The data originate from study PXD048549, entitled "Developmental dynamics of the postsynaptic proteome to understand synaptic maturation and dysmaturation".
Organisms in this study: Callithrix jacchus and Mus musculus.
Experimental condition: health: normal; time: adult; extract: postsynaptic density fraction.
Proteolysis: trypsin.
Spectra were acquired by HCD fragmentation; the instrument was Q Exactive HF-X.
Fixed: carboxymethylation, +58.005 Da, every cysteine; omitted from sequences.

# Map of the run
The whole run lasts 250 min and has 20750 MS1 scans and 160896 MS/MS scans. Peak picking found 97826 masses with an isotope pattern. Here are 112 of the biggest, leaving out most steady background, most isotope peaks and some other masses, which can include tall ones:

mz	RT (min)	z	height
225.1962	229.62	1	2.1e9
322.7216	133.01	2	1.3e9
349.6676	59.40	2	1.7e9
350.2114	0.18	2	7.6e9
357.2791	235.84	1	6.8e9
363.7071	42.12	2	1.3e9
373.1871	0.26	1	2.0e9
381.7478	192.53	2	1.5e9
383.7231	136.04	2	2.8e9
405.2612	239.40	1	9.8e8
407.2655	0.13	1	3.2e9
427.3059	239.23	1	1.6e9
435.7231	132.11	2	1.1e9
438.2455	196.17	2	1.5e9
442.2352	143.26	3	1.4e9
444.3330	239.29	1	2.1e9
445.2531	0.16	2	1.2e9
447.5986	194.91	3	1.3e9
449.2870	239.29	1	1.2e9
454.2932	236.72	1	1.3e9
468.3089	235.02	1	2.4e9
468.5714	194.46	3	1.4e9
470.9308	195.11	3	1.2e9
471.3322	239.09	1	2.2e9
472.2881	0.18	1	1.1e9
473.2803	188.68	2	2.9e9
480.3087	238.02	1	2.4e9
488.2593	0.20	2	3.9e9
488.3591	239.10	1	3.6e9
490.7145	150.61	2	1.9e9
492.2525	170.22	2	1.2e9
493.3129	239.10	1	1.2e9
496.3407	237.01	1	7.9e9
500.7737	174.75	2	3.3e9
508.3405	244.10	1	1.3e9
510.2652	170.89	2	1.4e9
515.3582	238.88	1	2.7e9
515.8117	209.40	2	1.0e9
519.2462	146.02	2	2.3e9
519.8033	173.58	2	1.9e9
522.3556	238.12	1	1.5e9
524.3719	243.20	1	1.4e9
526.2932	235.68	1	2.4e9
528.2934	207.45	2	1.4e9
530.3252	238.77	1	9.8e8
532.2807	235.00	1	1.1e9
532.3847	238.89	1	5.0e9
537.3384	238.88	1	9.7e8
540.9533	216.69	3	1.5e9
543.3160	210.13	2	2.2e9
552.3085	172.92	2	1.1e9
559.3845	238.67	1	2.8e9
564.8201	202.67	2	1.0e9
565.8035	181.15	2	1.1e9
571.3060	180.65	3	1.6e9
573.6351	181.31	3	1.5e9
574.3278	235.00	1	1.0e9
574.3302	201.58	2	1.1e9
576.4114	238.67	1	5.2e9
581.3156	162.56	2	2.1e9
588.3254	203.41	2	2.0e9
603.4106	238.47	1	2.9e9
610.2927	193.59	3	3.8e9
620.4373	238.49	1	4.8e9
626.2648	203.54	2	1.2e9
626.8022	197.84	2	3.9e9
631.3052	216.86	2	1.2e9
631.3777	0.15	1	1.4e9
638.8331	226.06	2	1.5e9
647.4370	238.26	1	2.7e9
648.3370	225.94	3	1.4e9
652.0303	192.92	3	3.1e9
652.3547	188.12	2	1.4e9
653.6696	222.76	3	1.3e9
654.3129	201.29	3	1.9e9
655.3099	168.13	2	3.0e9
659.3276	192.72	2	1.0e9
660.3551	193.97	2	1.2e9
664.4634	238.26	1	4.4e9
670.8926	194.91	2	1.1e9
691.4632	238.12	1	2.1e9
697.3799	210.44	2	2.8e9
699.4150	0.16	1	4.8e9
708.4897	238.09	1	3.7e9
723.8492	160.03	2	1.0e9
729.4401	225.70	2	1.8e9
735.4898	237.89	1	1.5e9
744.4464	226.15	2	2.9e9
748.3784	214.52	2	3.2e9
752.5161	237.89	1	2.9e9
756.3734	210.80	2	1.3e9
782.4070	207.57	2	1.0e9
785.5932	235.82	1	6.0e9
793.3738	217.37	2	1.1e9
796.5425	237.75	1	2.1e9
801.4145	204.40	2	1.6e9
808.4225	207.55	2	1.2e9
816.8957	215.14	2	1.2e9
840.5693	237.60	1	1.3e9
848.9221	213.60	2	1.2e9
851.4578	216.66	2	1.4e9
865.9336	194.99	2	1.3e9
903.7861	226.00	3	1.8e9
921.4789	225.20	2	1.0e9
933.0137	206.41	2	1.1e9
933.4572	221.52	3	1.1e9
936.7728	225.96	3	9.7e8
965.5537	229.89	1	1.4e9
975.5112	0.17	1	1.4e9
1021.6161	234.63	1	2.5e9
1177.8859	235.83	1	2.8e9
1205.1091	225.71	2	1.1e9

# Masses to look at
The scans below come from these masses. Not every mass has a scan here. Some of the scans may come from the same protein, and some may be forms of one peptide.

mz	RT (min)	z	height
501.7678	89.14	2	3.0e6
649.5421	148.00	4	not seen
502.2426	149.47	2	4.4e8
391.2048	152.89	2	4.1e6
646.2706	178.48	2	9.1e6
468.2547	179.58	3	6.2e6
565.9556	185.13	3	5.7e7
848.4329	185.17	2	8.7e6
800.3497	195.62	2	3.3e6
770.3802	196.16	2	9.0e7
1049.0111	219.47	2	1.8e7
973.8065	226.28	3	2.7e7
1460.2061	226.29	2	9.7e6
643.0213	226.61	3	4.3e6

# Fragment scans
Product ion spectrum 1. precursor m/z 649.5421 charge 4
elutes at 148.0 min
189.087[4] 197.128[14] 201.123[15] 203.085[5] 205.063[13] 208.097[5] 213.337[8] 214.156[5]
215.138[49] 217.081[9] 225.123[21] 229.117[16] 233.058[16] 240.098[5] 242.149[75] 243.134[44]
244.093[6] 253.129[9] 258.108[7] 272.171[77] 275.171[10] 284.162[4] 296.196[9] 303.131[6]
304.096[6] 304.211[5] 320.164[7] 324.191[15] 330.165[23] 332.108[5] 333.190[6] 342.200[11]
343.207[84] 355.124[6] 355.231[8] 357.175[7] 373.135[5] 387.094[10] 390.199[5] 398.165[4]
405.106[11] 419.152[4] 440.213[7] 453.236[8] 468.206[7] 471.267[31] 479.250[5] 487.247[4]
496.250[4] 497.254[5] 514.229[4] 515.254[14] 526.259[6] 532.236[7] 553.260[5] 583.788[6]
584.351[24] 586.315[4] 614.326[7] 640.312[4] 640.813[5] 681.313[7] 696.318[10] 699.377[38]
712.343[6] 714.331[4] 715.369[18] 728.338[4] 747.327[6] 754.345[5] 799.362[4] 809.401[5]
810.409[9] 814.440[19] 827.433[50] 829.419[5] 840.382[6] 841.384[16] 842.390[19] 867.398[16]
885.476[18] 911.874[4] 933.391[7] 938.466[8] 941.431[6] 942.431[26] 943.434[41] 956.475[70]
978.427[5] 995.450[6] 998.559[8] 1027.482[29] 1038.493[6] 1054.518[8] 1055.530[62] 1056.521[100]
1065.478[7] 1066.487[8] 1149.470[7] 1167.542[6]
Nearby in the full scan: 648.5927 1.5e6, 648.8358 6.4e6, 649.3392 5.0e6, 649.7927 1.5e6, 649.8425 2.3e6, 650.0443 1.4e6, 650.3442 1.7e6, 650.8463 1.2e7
Call: LSTDDLKTEEEGKTDGEGNADDGAK - 0.90
Fragment annotation: 201.123: b2, 275.171: y3, 933.391: y10, 1149.470: y12, 747.327: y8, 390.199: y4, 911.874: y18^2, 284.162: b3-18
Likely also present: LQLTSQEYSAR, charge 2, m/z 648.33; its peaks: 242.149: b2, 333.190: y3, 355.231: b3, 496.250: y4, 840.382: y7, 941.431: y8, 1054.518: y9

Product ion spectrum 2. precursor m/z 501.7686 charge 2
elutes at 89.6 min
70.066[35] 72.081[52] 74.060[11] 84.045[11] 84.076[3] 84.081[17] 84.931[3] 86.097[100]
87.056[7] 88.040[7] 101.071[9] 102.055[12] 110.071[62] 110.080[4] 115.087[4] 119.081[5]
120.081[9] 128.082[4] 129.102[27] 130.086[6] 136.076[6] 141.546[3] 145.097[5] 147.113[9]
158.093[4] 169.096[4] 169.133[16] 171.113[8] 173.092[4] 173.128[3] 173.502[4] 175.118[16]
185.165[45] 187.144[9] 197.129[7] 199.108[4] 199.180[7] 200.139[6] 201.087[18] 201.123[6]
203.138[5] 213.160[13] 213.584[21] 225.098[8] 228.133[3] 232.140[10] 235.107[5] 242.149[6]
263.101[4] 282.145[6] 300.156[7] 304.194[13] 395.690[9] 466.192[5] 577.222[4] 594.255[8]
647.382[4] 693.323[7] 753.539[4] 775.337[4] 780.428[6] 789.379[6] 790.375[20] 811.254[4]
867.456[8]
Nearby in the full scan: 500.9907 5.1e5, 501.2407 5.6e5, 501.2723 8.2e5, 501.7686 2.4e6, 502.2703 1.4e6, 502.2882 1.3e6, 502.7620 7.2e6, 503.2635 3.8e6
Call: VLPVQCTGK - 0.85
Fragment annotation: 86.097: immonium L/I, 72.081: immonium V, 185.165: a2, 70.066: immonium P, 129.102: y1-18, 790.375: y7, 84.081: immonium K-17, 169.133: PV-28 internal, 213.160: b2, 84.045: immonium Q-17, 74.060: immonium T, 101.071: immonium Q, 147.113: y1, 395.690: y7^2, 594.255: y5, 197.129: PV internal, 693.323: y6, 200.139: VQ-28 internal, 130.086: y1-17, 466.192: y4, 577.222: y5-17, 228.133: VQ internal

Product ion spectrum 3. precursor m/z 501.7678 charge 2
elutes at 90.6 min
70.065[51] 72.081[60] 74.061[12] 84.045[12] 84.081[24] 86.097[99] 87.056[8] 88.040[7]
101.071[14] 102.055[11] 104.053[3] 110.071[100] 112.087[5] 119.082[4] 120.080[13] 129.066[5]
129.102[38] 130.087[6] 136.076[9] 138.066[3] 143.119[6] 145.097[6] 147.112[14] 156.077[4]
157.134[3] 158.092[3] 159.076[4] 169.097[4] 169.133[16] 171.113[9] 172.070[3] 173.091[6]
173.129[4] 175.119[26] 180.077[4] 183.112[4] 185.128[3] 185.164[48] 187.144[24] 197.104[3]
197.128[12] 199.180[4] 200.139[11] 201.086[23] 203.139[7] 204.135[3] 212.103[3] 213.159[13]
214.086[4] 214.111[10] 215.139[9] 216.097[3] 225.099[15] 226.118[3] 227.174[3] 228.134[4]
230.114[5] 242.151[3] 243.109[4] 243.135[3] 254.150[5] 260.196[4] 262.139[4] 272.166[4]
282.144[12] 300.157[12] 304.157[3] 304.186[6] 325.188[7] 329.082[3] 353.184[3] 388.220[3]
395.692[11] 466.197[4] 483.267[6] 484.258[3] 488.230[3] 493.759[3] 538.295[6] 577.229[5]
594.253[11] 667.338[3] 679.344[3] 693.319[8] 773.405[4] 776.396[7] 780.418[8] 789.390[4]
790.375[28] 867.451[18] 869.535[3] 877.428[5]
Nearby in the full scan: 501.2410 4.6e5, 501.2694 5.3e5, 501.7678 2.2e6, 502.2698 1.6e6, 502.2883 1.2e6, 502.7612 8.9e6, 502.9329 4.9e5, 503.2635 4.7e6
Same precursor as scan 2. The peaks in common include scan 2's b2, y1, y4, y5, y6, y7 and y7^2.
Call: VLPVQCTGK - 0.85
Fragment annotation: 86.097: immonium L/I, 72.081: immonium V, 70.065: immonium P, 185.164: a2, 129.102: y1-18, 790.375: y7, 84.081: immonium K-17, 101.071: immonium Q, 147.112: y1, 213.159: b2, 74.061: immonium T, 84.045: immonium Q-17, 594.253: y5, 395.692: y7^2, 693.319: y6, 325.188: PVQ internal, 130.087: y1-17, 577.229: y5-17, 466.197: y4, 204.135: y2

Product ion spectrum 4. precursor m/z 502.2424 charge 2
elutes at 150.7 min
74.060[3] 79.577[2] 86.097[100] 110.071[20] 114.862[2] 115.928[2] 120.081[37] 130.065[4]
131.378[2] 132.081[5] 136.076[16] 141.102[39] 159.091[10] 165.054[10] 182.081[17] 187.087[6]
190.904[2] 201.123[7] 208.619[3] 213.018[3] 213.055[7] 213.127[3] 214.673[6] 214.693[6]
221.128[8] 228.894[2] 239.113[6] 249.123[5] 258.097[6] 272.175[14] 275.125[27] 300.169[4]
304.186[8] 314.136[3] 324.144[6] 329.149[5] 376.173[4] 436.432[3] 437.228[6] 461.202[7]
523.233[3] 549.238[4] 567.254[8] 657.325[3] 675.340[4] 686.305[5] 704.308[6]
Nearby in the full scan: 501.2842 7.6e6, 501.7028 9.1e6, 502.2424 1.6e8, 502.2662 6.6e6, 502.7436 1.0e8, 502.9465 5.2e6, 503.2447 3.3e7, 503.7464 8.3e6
Call: WLHSWM[Oxidation]K - 0.65
Fragment annotation: 86.097: immonium L/I, 275.125: y4-18^2, 110.071: immonium H, 272.175: a2, 159.091: immonium W, 567.254: y4, 437.228: b3, 704.308: y5, 686.305: y5-18, 300.169: b2, 549.238: y4-18

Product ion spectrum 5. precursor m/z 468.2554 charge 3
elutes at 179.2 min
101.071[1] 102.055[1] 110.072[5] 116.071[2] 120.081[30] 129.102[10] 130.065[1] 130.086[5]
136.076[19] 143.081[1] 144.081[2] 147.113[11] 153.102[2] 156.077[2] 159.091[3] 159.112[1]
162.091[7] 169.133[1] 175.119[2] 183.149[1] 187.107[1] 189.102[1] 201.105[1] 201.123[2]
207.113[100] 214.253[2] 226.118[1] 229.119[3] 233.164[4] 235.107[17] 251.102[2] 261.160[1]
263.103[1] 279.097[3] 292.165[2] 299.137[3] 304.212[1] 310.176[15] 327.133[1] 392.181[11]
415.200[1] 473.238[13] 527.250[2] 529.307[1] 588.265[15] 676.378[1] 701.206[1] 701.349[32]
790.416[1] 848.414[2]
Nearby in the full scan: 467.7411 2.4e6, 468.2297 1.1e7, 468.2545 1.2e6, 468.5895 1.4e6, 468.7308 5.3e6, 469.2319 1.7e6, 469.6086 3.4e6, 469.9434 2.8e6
Call: VPMSVVNFERPK - 0.90
Fragment annotation: 120.081: immonium F, 147.113: y1, 129.102: y1-18, 130.086: y1-17, 169.133: a2, 790.416: y6, 102.055: immonium E, 676.378: y5, 529.307: y4, 415.200: b4

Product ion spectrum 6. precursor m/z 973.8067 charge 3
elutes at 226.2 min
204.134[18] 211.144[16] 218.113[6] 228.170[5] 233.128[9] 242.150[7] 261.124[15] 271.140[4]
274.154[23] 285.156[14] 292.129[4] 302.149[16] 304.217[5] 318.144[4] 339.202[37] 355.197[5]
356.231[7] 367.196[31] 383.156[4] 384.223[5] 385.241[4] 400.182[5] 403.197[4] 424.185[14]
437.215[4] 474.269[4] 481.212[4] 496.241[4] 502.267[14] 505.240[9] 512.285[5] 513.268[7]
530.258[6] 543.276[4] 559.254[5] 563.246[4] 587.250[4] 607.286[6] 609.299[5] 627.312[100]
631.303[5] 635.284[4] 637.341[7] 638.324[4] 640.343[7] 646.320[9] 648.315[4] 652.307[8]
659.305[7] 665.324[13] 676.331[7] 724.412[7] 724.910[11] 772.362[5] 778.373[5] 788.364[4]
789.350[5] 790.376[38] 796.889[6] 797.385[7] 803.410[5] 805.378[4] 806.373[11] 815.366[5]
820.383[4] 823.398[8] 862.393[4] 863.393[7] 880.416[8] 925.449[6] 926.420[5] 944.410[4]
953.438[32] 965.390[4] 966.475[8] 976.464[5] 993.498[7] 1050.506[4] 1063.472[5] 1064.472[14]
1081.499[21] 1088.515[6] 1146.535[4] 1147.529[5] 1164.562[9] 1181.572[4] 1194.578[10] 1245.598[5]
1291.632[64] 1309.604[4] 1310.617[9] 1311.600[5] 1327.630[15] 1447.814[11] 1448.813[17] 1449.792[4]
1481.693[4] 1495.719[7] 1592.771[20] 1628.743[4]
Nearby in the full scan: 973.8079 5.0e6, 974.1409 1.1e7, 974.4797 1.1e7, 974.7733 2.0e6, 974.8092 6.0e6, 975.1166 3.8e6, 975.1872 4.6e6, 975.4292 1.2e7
Call: IGNVEYFGLGNYPGFPLQYYPYYGK - 0.99
Fragment annotation: 627.312: y5, 1291.632: y10, 790.376: y6, 339.202: PLQ internal, 953.438: y7, 367.196: y3, 1081.499: y8, 1592.771: y13, 204.134: y2, 211.144: PL internal, 302.149: PGF internal, 261.124: YP internal, 1327.630: b12, 1064.472: y8-17, 285.156: b3, 502.267: PLQY internal, 424.185: YYP internal, 665.324: PLQYY internal, 806.373: b7-17, 1194.578: y9, 1310.617: b12-17, 233.128: YP-28 internal, 1164.562: b11, 646.320: y10^2, 823.398: b7, 880.416: b8, 640.343: PGFPLQ internal, 993.498: b9, 659.305: b6-17, 1495.719: y12, 797.385: y13^2+i, 356.231: a4, 863.393: b8-17, 676.331: b6, 242.150: LQ internal, 513.268: b5, 530.258: y4, 796.889: y13^2, 1147.529: b11-17, 976.464: b9-17, 512.285: PGFPL internal, 384.223: b4, 400.182: GNVE internal, 496.241: b5-17, 1481.693: b14, 292.129: QY internal, 318.144: YPG internal, 805.378: b7-18, 587.250: YYPY internal, 271.140: GNV internal, 1309.604: b12-18

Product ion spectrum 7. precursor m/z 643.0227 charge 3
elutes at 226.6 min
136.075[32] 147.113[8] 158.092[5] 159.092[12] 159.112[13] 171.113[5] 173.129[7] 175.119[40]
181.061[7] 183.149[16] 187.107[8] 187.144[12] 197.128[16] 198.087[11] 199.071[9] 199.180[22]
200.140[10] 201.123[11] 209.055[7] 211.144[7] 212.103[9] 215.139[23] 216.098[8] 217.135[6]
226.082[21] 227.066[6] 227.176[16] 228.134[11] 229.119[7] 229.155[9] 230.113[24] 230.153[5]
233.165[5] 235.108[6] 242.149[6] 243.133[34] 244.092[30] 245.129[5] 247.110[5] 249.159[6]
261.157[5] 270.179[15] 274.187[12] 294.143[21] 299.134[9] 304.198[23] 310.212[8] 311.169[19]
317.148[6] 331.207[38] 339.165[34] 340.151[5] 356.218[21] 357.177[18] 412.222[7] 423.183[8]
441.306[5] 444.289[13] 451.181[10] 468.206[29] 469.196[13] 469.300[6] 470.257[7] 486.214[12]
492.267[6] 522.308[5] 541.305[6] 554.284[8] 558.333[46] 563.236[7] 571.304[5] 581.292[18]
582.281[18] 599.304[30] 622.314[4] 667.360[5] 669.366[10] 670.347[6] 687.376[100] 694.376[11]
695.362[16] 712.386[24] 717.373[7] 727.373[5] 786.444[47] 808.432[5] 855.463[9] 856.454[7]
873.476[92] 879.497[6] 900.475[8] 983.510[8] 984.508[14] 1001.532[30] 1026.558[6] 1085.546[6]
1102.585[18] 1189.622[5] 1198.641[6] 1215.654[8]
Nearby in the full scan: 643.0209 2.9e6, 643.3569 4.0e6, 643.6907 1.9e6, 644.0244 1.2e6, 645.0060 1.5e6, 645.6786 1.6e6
Call: ENLELILTQSVENLGVR - 0.99
Fragment annotation: 687.376: y6, 873.476: y8, 786.444: y7, 558.333: y5, 175.119: y1, 331.207: y3, 243.133: LE internal, 339.165: b3-18, 599.304: b5, 244.092: b2, 1001.532: y9, 468.206: b4-18, 230.113: TQ internal, 712.386: b6, 215.139: LT internal, 199.180: LI-28 internal, 356.218: LEL internal, 226.082: b2-18, 1102.585: y10, 582.281: b5-17, 357.177: b3, 581.292: b5-18, 227.176: LI internal, 695.362: b6-17, 197.128: LT-18 internal, 270.179: LGV internal, 984.508: y9-17, 444.289: y4, 469.196: b4-17, 159.112: SV-28 internal, 486.214: b4, 274.187: y2, 187.144: LT-28 internal, 228.134: NL internal, 694.376: b6-18, 201.123: VE-28 internal, 200.140: NL-28 internal, 669.366: y6-18, 855.463: y8-18, 212.103: TQ-18 internal, 216.098: a2, 1215.654: y11, 187.107: SV internal, 470.257: NLEL internal, 229.119: VE internal, 856.454: y8-17, 541.305: y5-17, 670.347: y6-17, 227.066: b2-17, 1085.546: y10-17, 469.300: LELI internal, 1198.641: y11-17, 492.267: y9-18^2, 441.306: LILT internal, 571.304: a5, 340.151: b3-17, 171.113: LG internal, 158.092: y1-17

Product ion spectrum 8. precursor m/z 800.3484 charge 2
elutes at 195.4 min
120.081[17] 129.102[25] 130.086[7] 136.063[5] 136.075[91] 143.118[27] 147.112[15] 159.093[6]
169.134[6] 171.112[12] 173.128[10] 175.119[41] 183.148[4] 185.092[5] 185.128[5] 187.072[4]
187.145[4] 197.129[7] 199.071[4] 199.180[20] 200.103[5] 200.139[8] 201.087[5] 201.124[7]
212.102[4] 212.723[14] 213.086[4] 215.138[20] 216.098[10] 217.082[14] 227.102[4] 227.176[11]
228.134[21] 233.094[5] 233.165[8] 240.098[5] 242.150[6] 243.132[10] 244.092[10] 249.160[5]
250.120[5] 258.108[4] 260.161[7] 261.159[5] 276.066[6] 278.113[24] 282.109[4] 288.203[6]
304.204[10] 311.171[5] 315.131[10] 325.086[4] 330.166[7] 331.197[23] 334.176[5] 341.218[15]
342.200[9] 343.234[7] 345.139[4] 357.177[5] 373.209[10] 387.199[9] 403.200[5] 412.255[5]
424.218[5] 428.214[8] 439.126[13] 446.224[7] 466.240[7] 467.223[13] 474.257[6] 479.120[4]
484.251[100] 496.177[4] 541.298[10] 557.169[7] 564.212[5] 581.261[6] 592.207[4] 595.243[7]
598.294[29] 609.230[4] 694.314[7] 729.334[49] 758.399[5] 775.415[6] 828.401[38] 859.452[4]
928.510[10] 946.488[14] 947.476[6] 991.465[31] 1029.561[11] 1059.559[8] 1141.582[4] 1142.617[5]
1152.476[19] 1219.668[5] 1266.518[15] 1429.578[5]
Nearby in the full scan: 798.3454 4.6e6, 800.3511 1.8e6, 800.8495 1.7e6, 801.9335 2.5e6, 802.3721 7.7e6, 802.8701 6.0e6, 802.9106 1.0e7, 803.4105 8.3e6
Call: GIYNCYVMNPPDR - 0.99
Fragment annotation: 484.251: y4, 136.075: immonium Y, 729.334: y6, 175.119: y1, 828.401: y7, 991.465: y8, 598.294: y5, 143.118: a2, 278.113: YN internal, 1152.476: y9, 1266.518: y10, 439.126: YNC internal, 467.223: y4-17, 171.112: b2, 387.199: y3, 466.240: y4-18, 276.066: NC internal, 581.261: y5-17, 250.120: YN-28 internal, 185.092: PD-28 internal, 334.176: b3, 1429.578: y11, 325.086: CY internal, 213.086: PD internal, 592.207: b5-17, 609.230: b5, 212.102: NP internal

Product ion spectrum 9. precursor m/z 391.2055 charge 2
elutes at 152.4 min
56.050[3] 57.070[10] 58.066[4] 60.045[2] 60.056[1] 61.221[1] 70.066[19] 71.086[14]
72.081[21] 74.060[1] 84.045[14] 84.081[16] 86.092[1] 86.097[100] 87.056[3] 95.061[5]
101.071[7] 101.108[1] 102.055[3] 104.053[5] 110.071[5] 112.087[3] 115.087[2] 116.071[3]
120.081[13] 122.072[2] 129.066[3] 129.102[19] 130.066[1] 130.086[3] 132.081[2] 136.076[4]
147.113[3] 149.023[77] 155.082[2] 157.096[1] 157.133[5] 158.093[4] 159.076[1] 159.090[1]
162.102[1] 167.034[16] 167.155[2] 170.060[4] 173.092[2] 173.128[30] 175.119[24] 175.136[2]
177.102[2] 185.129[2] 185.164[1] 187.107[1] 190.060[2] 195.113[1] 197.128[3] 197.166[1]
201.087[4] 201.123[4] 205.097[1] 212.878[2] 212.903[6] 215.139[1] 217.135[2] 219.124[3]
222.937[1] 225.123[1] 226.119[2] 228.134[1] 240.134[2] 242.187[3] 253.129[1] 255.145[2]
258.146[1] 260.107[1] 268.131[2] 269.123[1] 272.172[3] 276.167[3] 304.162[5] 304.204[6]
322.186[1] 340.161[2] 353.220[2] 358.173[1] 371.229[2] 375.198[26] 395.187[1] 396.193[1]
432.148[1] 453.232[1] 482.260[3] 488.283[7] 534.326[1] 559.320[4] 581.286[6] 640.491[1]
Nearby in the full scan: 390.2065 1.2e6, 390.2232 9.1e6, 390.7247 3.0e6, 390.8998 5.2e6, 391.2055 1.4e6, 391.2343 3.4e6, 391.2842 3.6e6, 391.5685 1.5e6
Call: LSGAMFR - 0.95
Fragment annotation: 86.097: immonium L/I, 173.128: a2, 175.119: y1, 120.081: immonium F, 581.286: y5, 104.053: immonium M, 158.093: y1-17, 201.123: b2, 112.087: immonium R-17, 60.045: immonium S, 240.134: b3-18, 453.232: y3, 322.186: y2, 258.146: b3, 260.107: GAM internal

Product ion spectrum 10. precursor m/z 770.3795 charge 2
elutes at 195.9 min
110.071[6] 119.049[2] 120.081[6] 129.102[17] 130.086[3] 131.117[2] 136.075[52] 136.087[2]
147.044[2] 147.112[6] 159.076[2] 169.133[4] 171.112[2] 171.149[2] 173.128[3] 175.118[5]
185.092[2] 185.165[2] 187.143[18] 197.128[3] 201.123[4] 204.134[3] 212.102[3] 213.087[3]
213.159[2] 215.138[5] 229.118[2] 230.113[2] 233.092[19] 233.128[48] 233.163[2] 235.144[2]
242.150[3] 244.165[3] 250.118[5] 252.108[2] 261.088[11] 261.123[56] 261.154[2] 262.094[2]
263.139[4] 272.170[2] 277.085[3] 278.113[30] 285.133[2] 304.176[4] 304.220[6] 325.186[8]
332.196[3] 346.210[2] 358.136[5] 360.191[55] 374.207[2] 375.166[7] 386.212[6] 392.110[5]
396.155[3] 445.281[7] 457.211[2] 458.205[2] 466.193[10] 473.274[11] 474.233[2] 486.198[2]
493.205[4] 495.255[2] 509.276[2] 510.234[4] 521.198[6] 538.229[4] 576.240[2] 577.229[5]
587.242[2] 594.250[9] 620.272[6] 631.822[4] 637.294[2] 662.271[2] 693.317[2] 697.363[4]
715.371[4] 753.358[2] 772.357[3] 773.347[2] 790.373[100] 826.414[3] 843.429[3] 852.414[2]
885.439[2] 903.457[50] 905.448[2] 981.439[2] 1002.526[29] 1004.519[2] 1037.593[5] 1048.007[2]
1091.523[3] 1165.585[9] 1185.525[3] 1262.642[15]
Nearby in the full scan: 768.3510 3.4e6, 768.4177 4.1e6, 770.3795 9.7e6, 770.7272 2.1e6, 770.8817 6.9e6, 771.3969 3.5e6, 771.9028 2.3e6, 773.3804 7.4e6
Compared with scan 2, the neutral mass is about 537.22 Da heavier. Recurring here: scan 2's y1, y4, y5, y6 and y7.
Call: YNPYVLPVQCTGK - 0.99
Fragment annotation: 790.373: y7, 261.123: PY internal, 360.191: PYV internal, 136.075: immonium Y, 903.457: y8, 233.128: PY-28 internal, 278.113: b2, 1002.526: y9, 129.102: y1-18, 1262.642: y11, 473.274: PYVL internal, 261.088: b2-17, 466.193: y4, 594.250: y5, 1165.585: y10, 325.186: PVQ internal, 375.166: b3, 521.198: b4-17, 147.112: y1, 620.272: b5-17, 358.136: b3-17, 250.118: a2, 577.229: y5-17, 263.139: YV internal, 538.229: b4, 510.234: a4, 631.822: y11^2, 169.133: PV-28 internal, 130.086: y1-17, 772.357: y7-18, 204.134: y2, 212.102: NP internal, 197.128: PV internal, 637.294: b5, 693.317: y6, 213.159: VL internal, 474.233: NPYV internal, 576.240: y5-18, 486.198: PVQC internal, 235.144: YV-28 internal, 885.439: y8-18, 185.165: VL-28 internal, 159.076: TG internal, 773.347: y7-17

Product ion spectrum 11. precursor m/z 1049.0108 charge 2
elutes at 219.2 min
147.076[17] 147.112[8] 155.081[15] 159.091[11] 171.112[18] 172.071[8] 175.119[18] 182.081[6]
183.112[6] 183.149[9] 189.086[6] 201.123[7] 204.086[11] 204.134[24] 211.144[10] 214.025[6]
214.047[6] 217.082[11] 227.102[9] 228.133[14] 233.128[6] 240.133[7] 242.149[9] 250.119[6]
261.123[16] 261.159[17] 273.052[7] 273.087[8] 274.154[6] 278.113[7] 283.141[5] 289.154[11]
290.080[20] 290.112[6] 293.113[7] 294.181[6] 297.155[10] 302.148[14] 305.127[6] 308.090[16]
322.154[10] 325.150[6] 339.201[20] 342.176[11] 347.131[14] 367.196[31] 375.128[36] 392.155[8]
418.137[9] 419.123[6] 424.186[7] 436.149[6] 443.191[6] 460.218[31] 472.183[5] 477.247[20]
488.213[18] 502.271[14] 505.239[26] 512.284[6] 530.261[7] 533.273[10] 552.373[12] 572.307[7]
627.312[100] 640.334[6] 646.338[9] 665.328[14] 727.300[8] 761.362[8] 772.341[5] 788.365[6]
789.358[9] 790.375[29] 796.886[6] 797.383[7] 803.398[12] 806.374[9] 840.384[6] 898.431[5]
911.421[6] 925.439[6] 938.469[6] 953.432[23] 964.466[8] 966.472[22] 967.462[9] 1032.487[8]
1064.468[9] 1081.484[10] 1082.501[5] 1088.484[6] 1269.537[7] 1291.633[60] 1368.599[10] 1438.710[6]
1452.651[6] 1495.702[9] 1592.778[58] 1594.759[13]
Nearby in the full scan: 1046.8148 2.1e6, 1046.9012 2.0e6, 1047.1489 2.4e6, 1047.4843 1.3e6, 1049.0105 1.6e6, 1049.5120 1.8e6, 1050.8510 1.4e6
Compared with scan 6, the neutral mass is about 822.39 Da lighter. The peaks in common include scan 6's y5, y6, y7, y8, y10, y12, y13 and y13^2. Shifted by that mass: that scan's b9 to 171.112 (b2 here), b11 to 342.176 (b4 here), b12 to 505.239 (b5 here).
Call: GLGNYPGFPLQYYPYYGK - 0.99
Fragment annotation: 627.312: y5, 1291.633: y10, 1592.778: y13, 367.196: y3, 790.375: y6, 505.239: b5, 204.134: y2, 953.432: y7, 339.201: PLQ internal, 477.247: a5, 488.213: b5-17, 171.112: b2, 228.133: b3, 302.148: PGF internal, 665.328: PLQYY internal, 342.176: b4, 1081.484: y8, 806.374: b8, 789.358: b8-17, 1495.702: y12, 1064.468: y8-17, 147.112: y1, 424.186: YYP internal, 797.383: y13^2+i, 530.261: y4, 1438.710: y11, 796.886: y13^2, 512.284: PGFPL internal, 788.365: b8-18, 325.150: b4-17

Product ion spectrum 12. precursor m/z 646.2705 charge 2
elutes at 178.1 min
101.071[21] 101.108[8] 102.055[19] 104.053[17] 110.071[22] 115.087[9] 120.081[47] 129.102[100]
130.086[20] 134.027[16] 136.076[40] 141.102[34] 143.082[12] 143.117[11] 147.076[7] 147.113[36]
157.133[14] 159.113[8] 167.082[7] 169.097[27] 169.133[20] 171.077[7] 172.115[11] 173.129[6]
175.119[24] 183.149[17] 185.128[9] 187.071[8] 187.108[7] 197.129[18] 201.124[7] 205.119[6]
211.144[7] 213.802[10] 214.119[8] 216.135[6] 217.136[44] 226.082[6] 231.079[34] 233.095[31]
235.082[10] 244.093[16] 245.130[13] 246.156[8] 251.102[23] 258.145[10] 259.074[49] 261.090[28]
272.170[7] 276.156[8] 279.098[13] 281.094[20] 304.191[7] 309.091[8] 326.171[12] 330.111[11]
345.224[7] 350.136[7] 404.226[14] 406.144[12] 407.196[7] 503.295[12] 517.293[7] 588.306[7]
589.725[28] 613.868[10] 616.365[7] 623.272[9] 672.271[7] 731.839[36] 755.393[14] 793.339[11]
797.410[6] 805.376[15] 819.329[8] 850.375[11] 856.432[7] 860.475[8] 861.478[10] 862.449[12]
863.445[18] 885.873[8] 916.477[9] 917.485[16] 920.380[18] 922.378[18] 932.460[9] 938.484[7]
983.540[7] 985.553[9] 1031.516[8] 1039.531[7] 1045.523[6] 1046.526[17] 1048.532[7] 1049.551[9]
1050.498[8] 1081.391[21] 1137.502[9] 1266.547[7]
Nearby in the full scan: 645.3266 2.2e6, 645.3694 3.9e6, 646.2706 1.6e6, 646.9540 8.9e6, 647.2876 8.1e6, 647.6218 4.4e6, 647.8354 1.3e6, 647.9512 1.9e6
Call: LPCTFNSCYK - 0.99
Fragment annotation: 129.102: y1-18, 120.081: immonium F, 136.076: immonium Y, 147.113: y1, 589.725: y9^2, 1081.391: y8, 130.086: y1-17, 920.380: y7, 183.149: a2, 819.329: y6, 101.108: immonium K, 672.271: y5, 211.144: b2
Likely also present: APCFPVESKEEEQMEK, charge 3, m/z 646.95; its peaks: 169.097: b2, 276.156: y2, 330.111: b3, 407.196: y3, 793.339: y6, 922.378: y7, 1137.502: y9, 1266.547: y10

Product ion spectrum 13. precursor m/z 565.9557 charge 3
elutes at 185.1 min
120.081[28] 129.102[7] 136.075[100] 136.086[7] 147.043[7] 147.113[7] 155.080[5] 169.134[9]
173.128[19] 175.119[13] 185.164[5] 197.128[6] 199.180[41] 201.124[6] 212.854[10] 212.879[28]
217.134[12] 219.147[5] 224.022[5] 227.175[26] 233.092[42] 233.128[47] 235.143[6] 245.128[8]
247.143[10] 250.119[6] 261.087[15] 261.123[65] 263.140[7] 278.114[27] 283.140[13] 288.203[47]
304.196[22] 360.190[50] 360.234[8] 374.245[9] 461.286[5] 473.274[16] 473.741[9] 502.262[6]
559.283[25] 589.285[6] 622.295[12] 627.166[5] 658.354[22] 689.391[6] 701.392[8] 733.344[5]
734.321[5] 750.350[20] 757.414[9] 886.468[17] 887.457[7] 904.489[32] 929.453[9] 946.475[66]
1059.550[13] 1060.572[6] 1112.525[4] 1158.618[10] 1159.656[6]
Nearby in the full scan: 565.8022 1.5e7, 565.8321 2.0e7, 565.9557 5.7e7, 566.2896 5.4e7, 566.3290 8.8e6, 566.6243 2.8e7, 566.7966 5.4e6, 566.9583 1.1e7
Against scan 10, the neutral mass is about 156.10 Da heavier. Recurring here: that scan's b2. Moved by the same mass: that scan's y2 to 360.234 (y3 here), y4 to 622.295 (y5 here), y5 to 750.350 (y6 here), y7 to 946.475 (y8 here), y8 to 1059.550 (y9 here).
Call: YNPYVLPVQCTGKR - 0.99
Fragment annotation: 136.075: immonium Y, 946.475: y8, 360.190: PYV internal, 278.114: b2, 750.350: y6, 473.274: PYVL internal, 261.087: b2-17, 175.119: y1, 1059.550: y9, 622.295: y5, 1158.618: y10, 473.741: y8^2, 929.453: y8-17, 360.234: y3, 250.119: a2, 461.286: y4, 733.344: b6-17

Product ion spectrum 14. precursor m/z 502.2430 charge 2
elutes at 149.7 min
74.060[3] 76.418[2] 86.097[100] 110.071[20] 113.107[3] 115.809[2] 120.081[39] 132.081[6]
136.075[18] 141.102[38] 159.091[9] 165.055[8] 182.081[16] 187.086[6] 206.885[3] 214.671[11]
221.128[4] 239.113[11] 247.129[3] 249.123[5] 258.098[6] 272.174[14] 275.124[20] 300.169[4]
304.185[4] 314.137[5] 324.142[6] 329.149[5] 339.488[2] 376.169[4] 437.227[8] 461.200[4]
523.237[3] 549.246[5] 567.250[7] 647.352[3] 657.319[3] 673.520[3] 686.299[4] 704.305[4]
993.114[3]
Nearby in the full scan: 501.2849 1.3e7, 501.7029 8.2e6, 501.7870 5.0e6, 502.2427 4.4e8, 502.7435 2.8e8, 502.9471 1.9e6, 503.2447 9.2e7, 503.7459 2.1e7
Call: WLHSWM[Oxidation]K - 0.75
Fragment annotation: 86.097: immonium L/I, 110.071: immonium H, 275.124: y4-18^2, 272.174: a2, 159.091: immonium W, 437.227: b3, 567.250: y4, 549.246: y4-18, 300.169: b2, 704.305: y5, 686.299: y5-18

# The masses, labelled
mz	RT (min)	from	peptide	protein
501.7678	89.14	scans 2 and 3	VLPVQCTGK	ATP1B1
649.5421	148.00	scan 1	LSTDDLKTEEEGKTDGEGNADDGAK	SCN2B
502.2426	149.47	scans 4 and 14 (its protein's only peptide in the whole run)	WLHSWM[Oxidation]K (uncertain)	PTPRB, if the peptide is right (rests on one peptide)
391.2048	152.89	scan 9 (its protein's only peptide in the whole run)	LSGAMFR	IL1R2 (rests on one peptide)
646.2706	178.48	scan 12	LPCTFNSCYK	SCN2B
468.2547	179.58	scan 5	VPMSVVNFERPK	MRPL9
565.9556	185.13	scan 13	YNPYVLPVQCTGKR	ATP1B1
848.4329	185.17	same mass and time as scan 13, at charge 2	YNPYVLPVQCTGKR	ATP1B1
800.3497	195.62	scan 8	GIYNCYVMNPPDR	SCN2B
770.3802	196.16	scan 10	YNPYVLPVQCTGK	ATP1B1
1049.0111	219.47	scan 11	GLGNYPGFPLQYYPYYGK	ATP1B1
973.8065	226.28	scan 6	IGNVEYFGLGNYPGFPLQYYPYYGK	ATP1B1
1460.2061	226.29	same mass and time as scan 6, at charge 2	IGNVEYFGLGNYPGFPLQYYPYYGK	ATP1B1
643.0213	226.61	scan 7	ENLELILTQSVENLGVR	MRPL9

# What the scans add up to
- Scans 1, 8 and 12: 3 peptides of Sodium channel regulatory subunit beta-2 (SCN2B, A0A8I3WLU8). These scans cover residues 48-57, 123-135 and 191-215 of its 215 residues.
- Scans 2, 3, 6, 10, 11 and 13: 5 peptides of Sodium/potassium-transporting ATPase subunit beta (ATP1B1, A0A5F4W9X4). These scans cover residues 204-217 and 224-248 of its 305 residues.
- Scans 5 and 7: 2 peptides of Large ribosomal subunit protein bL9m (MRPL9, B0KWD3). These scans cover residues 92-108 and 233-244 of its 268 residues.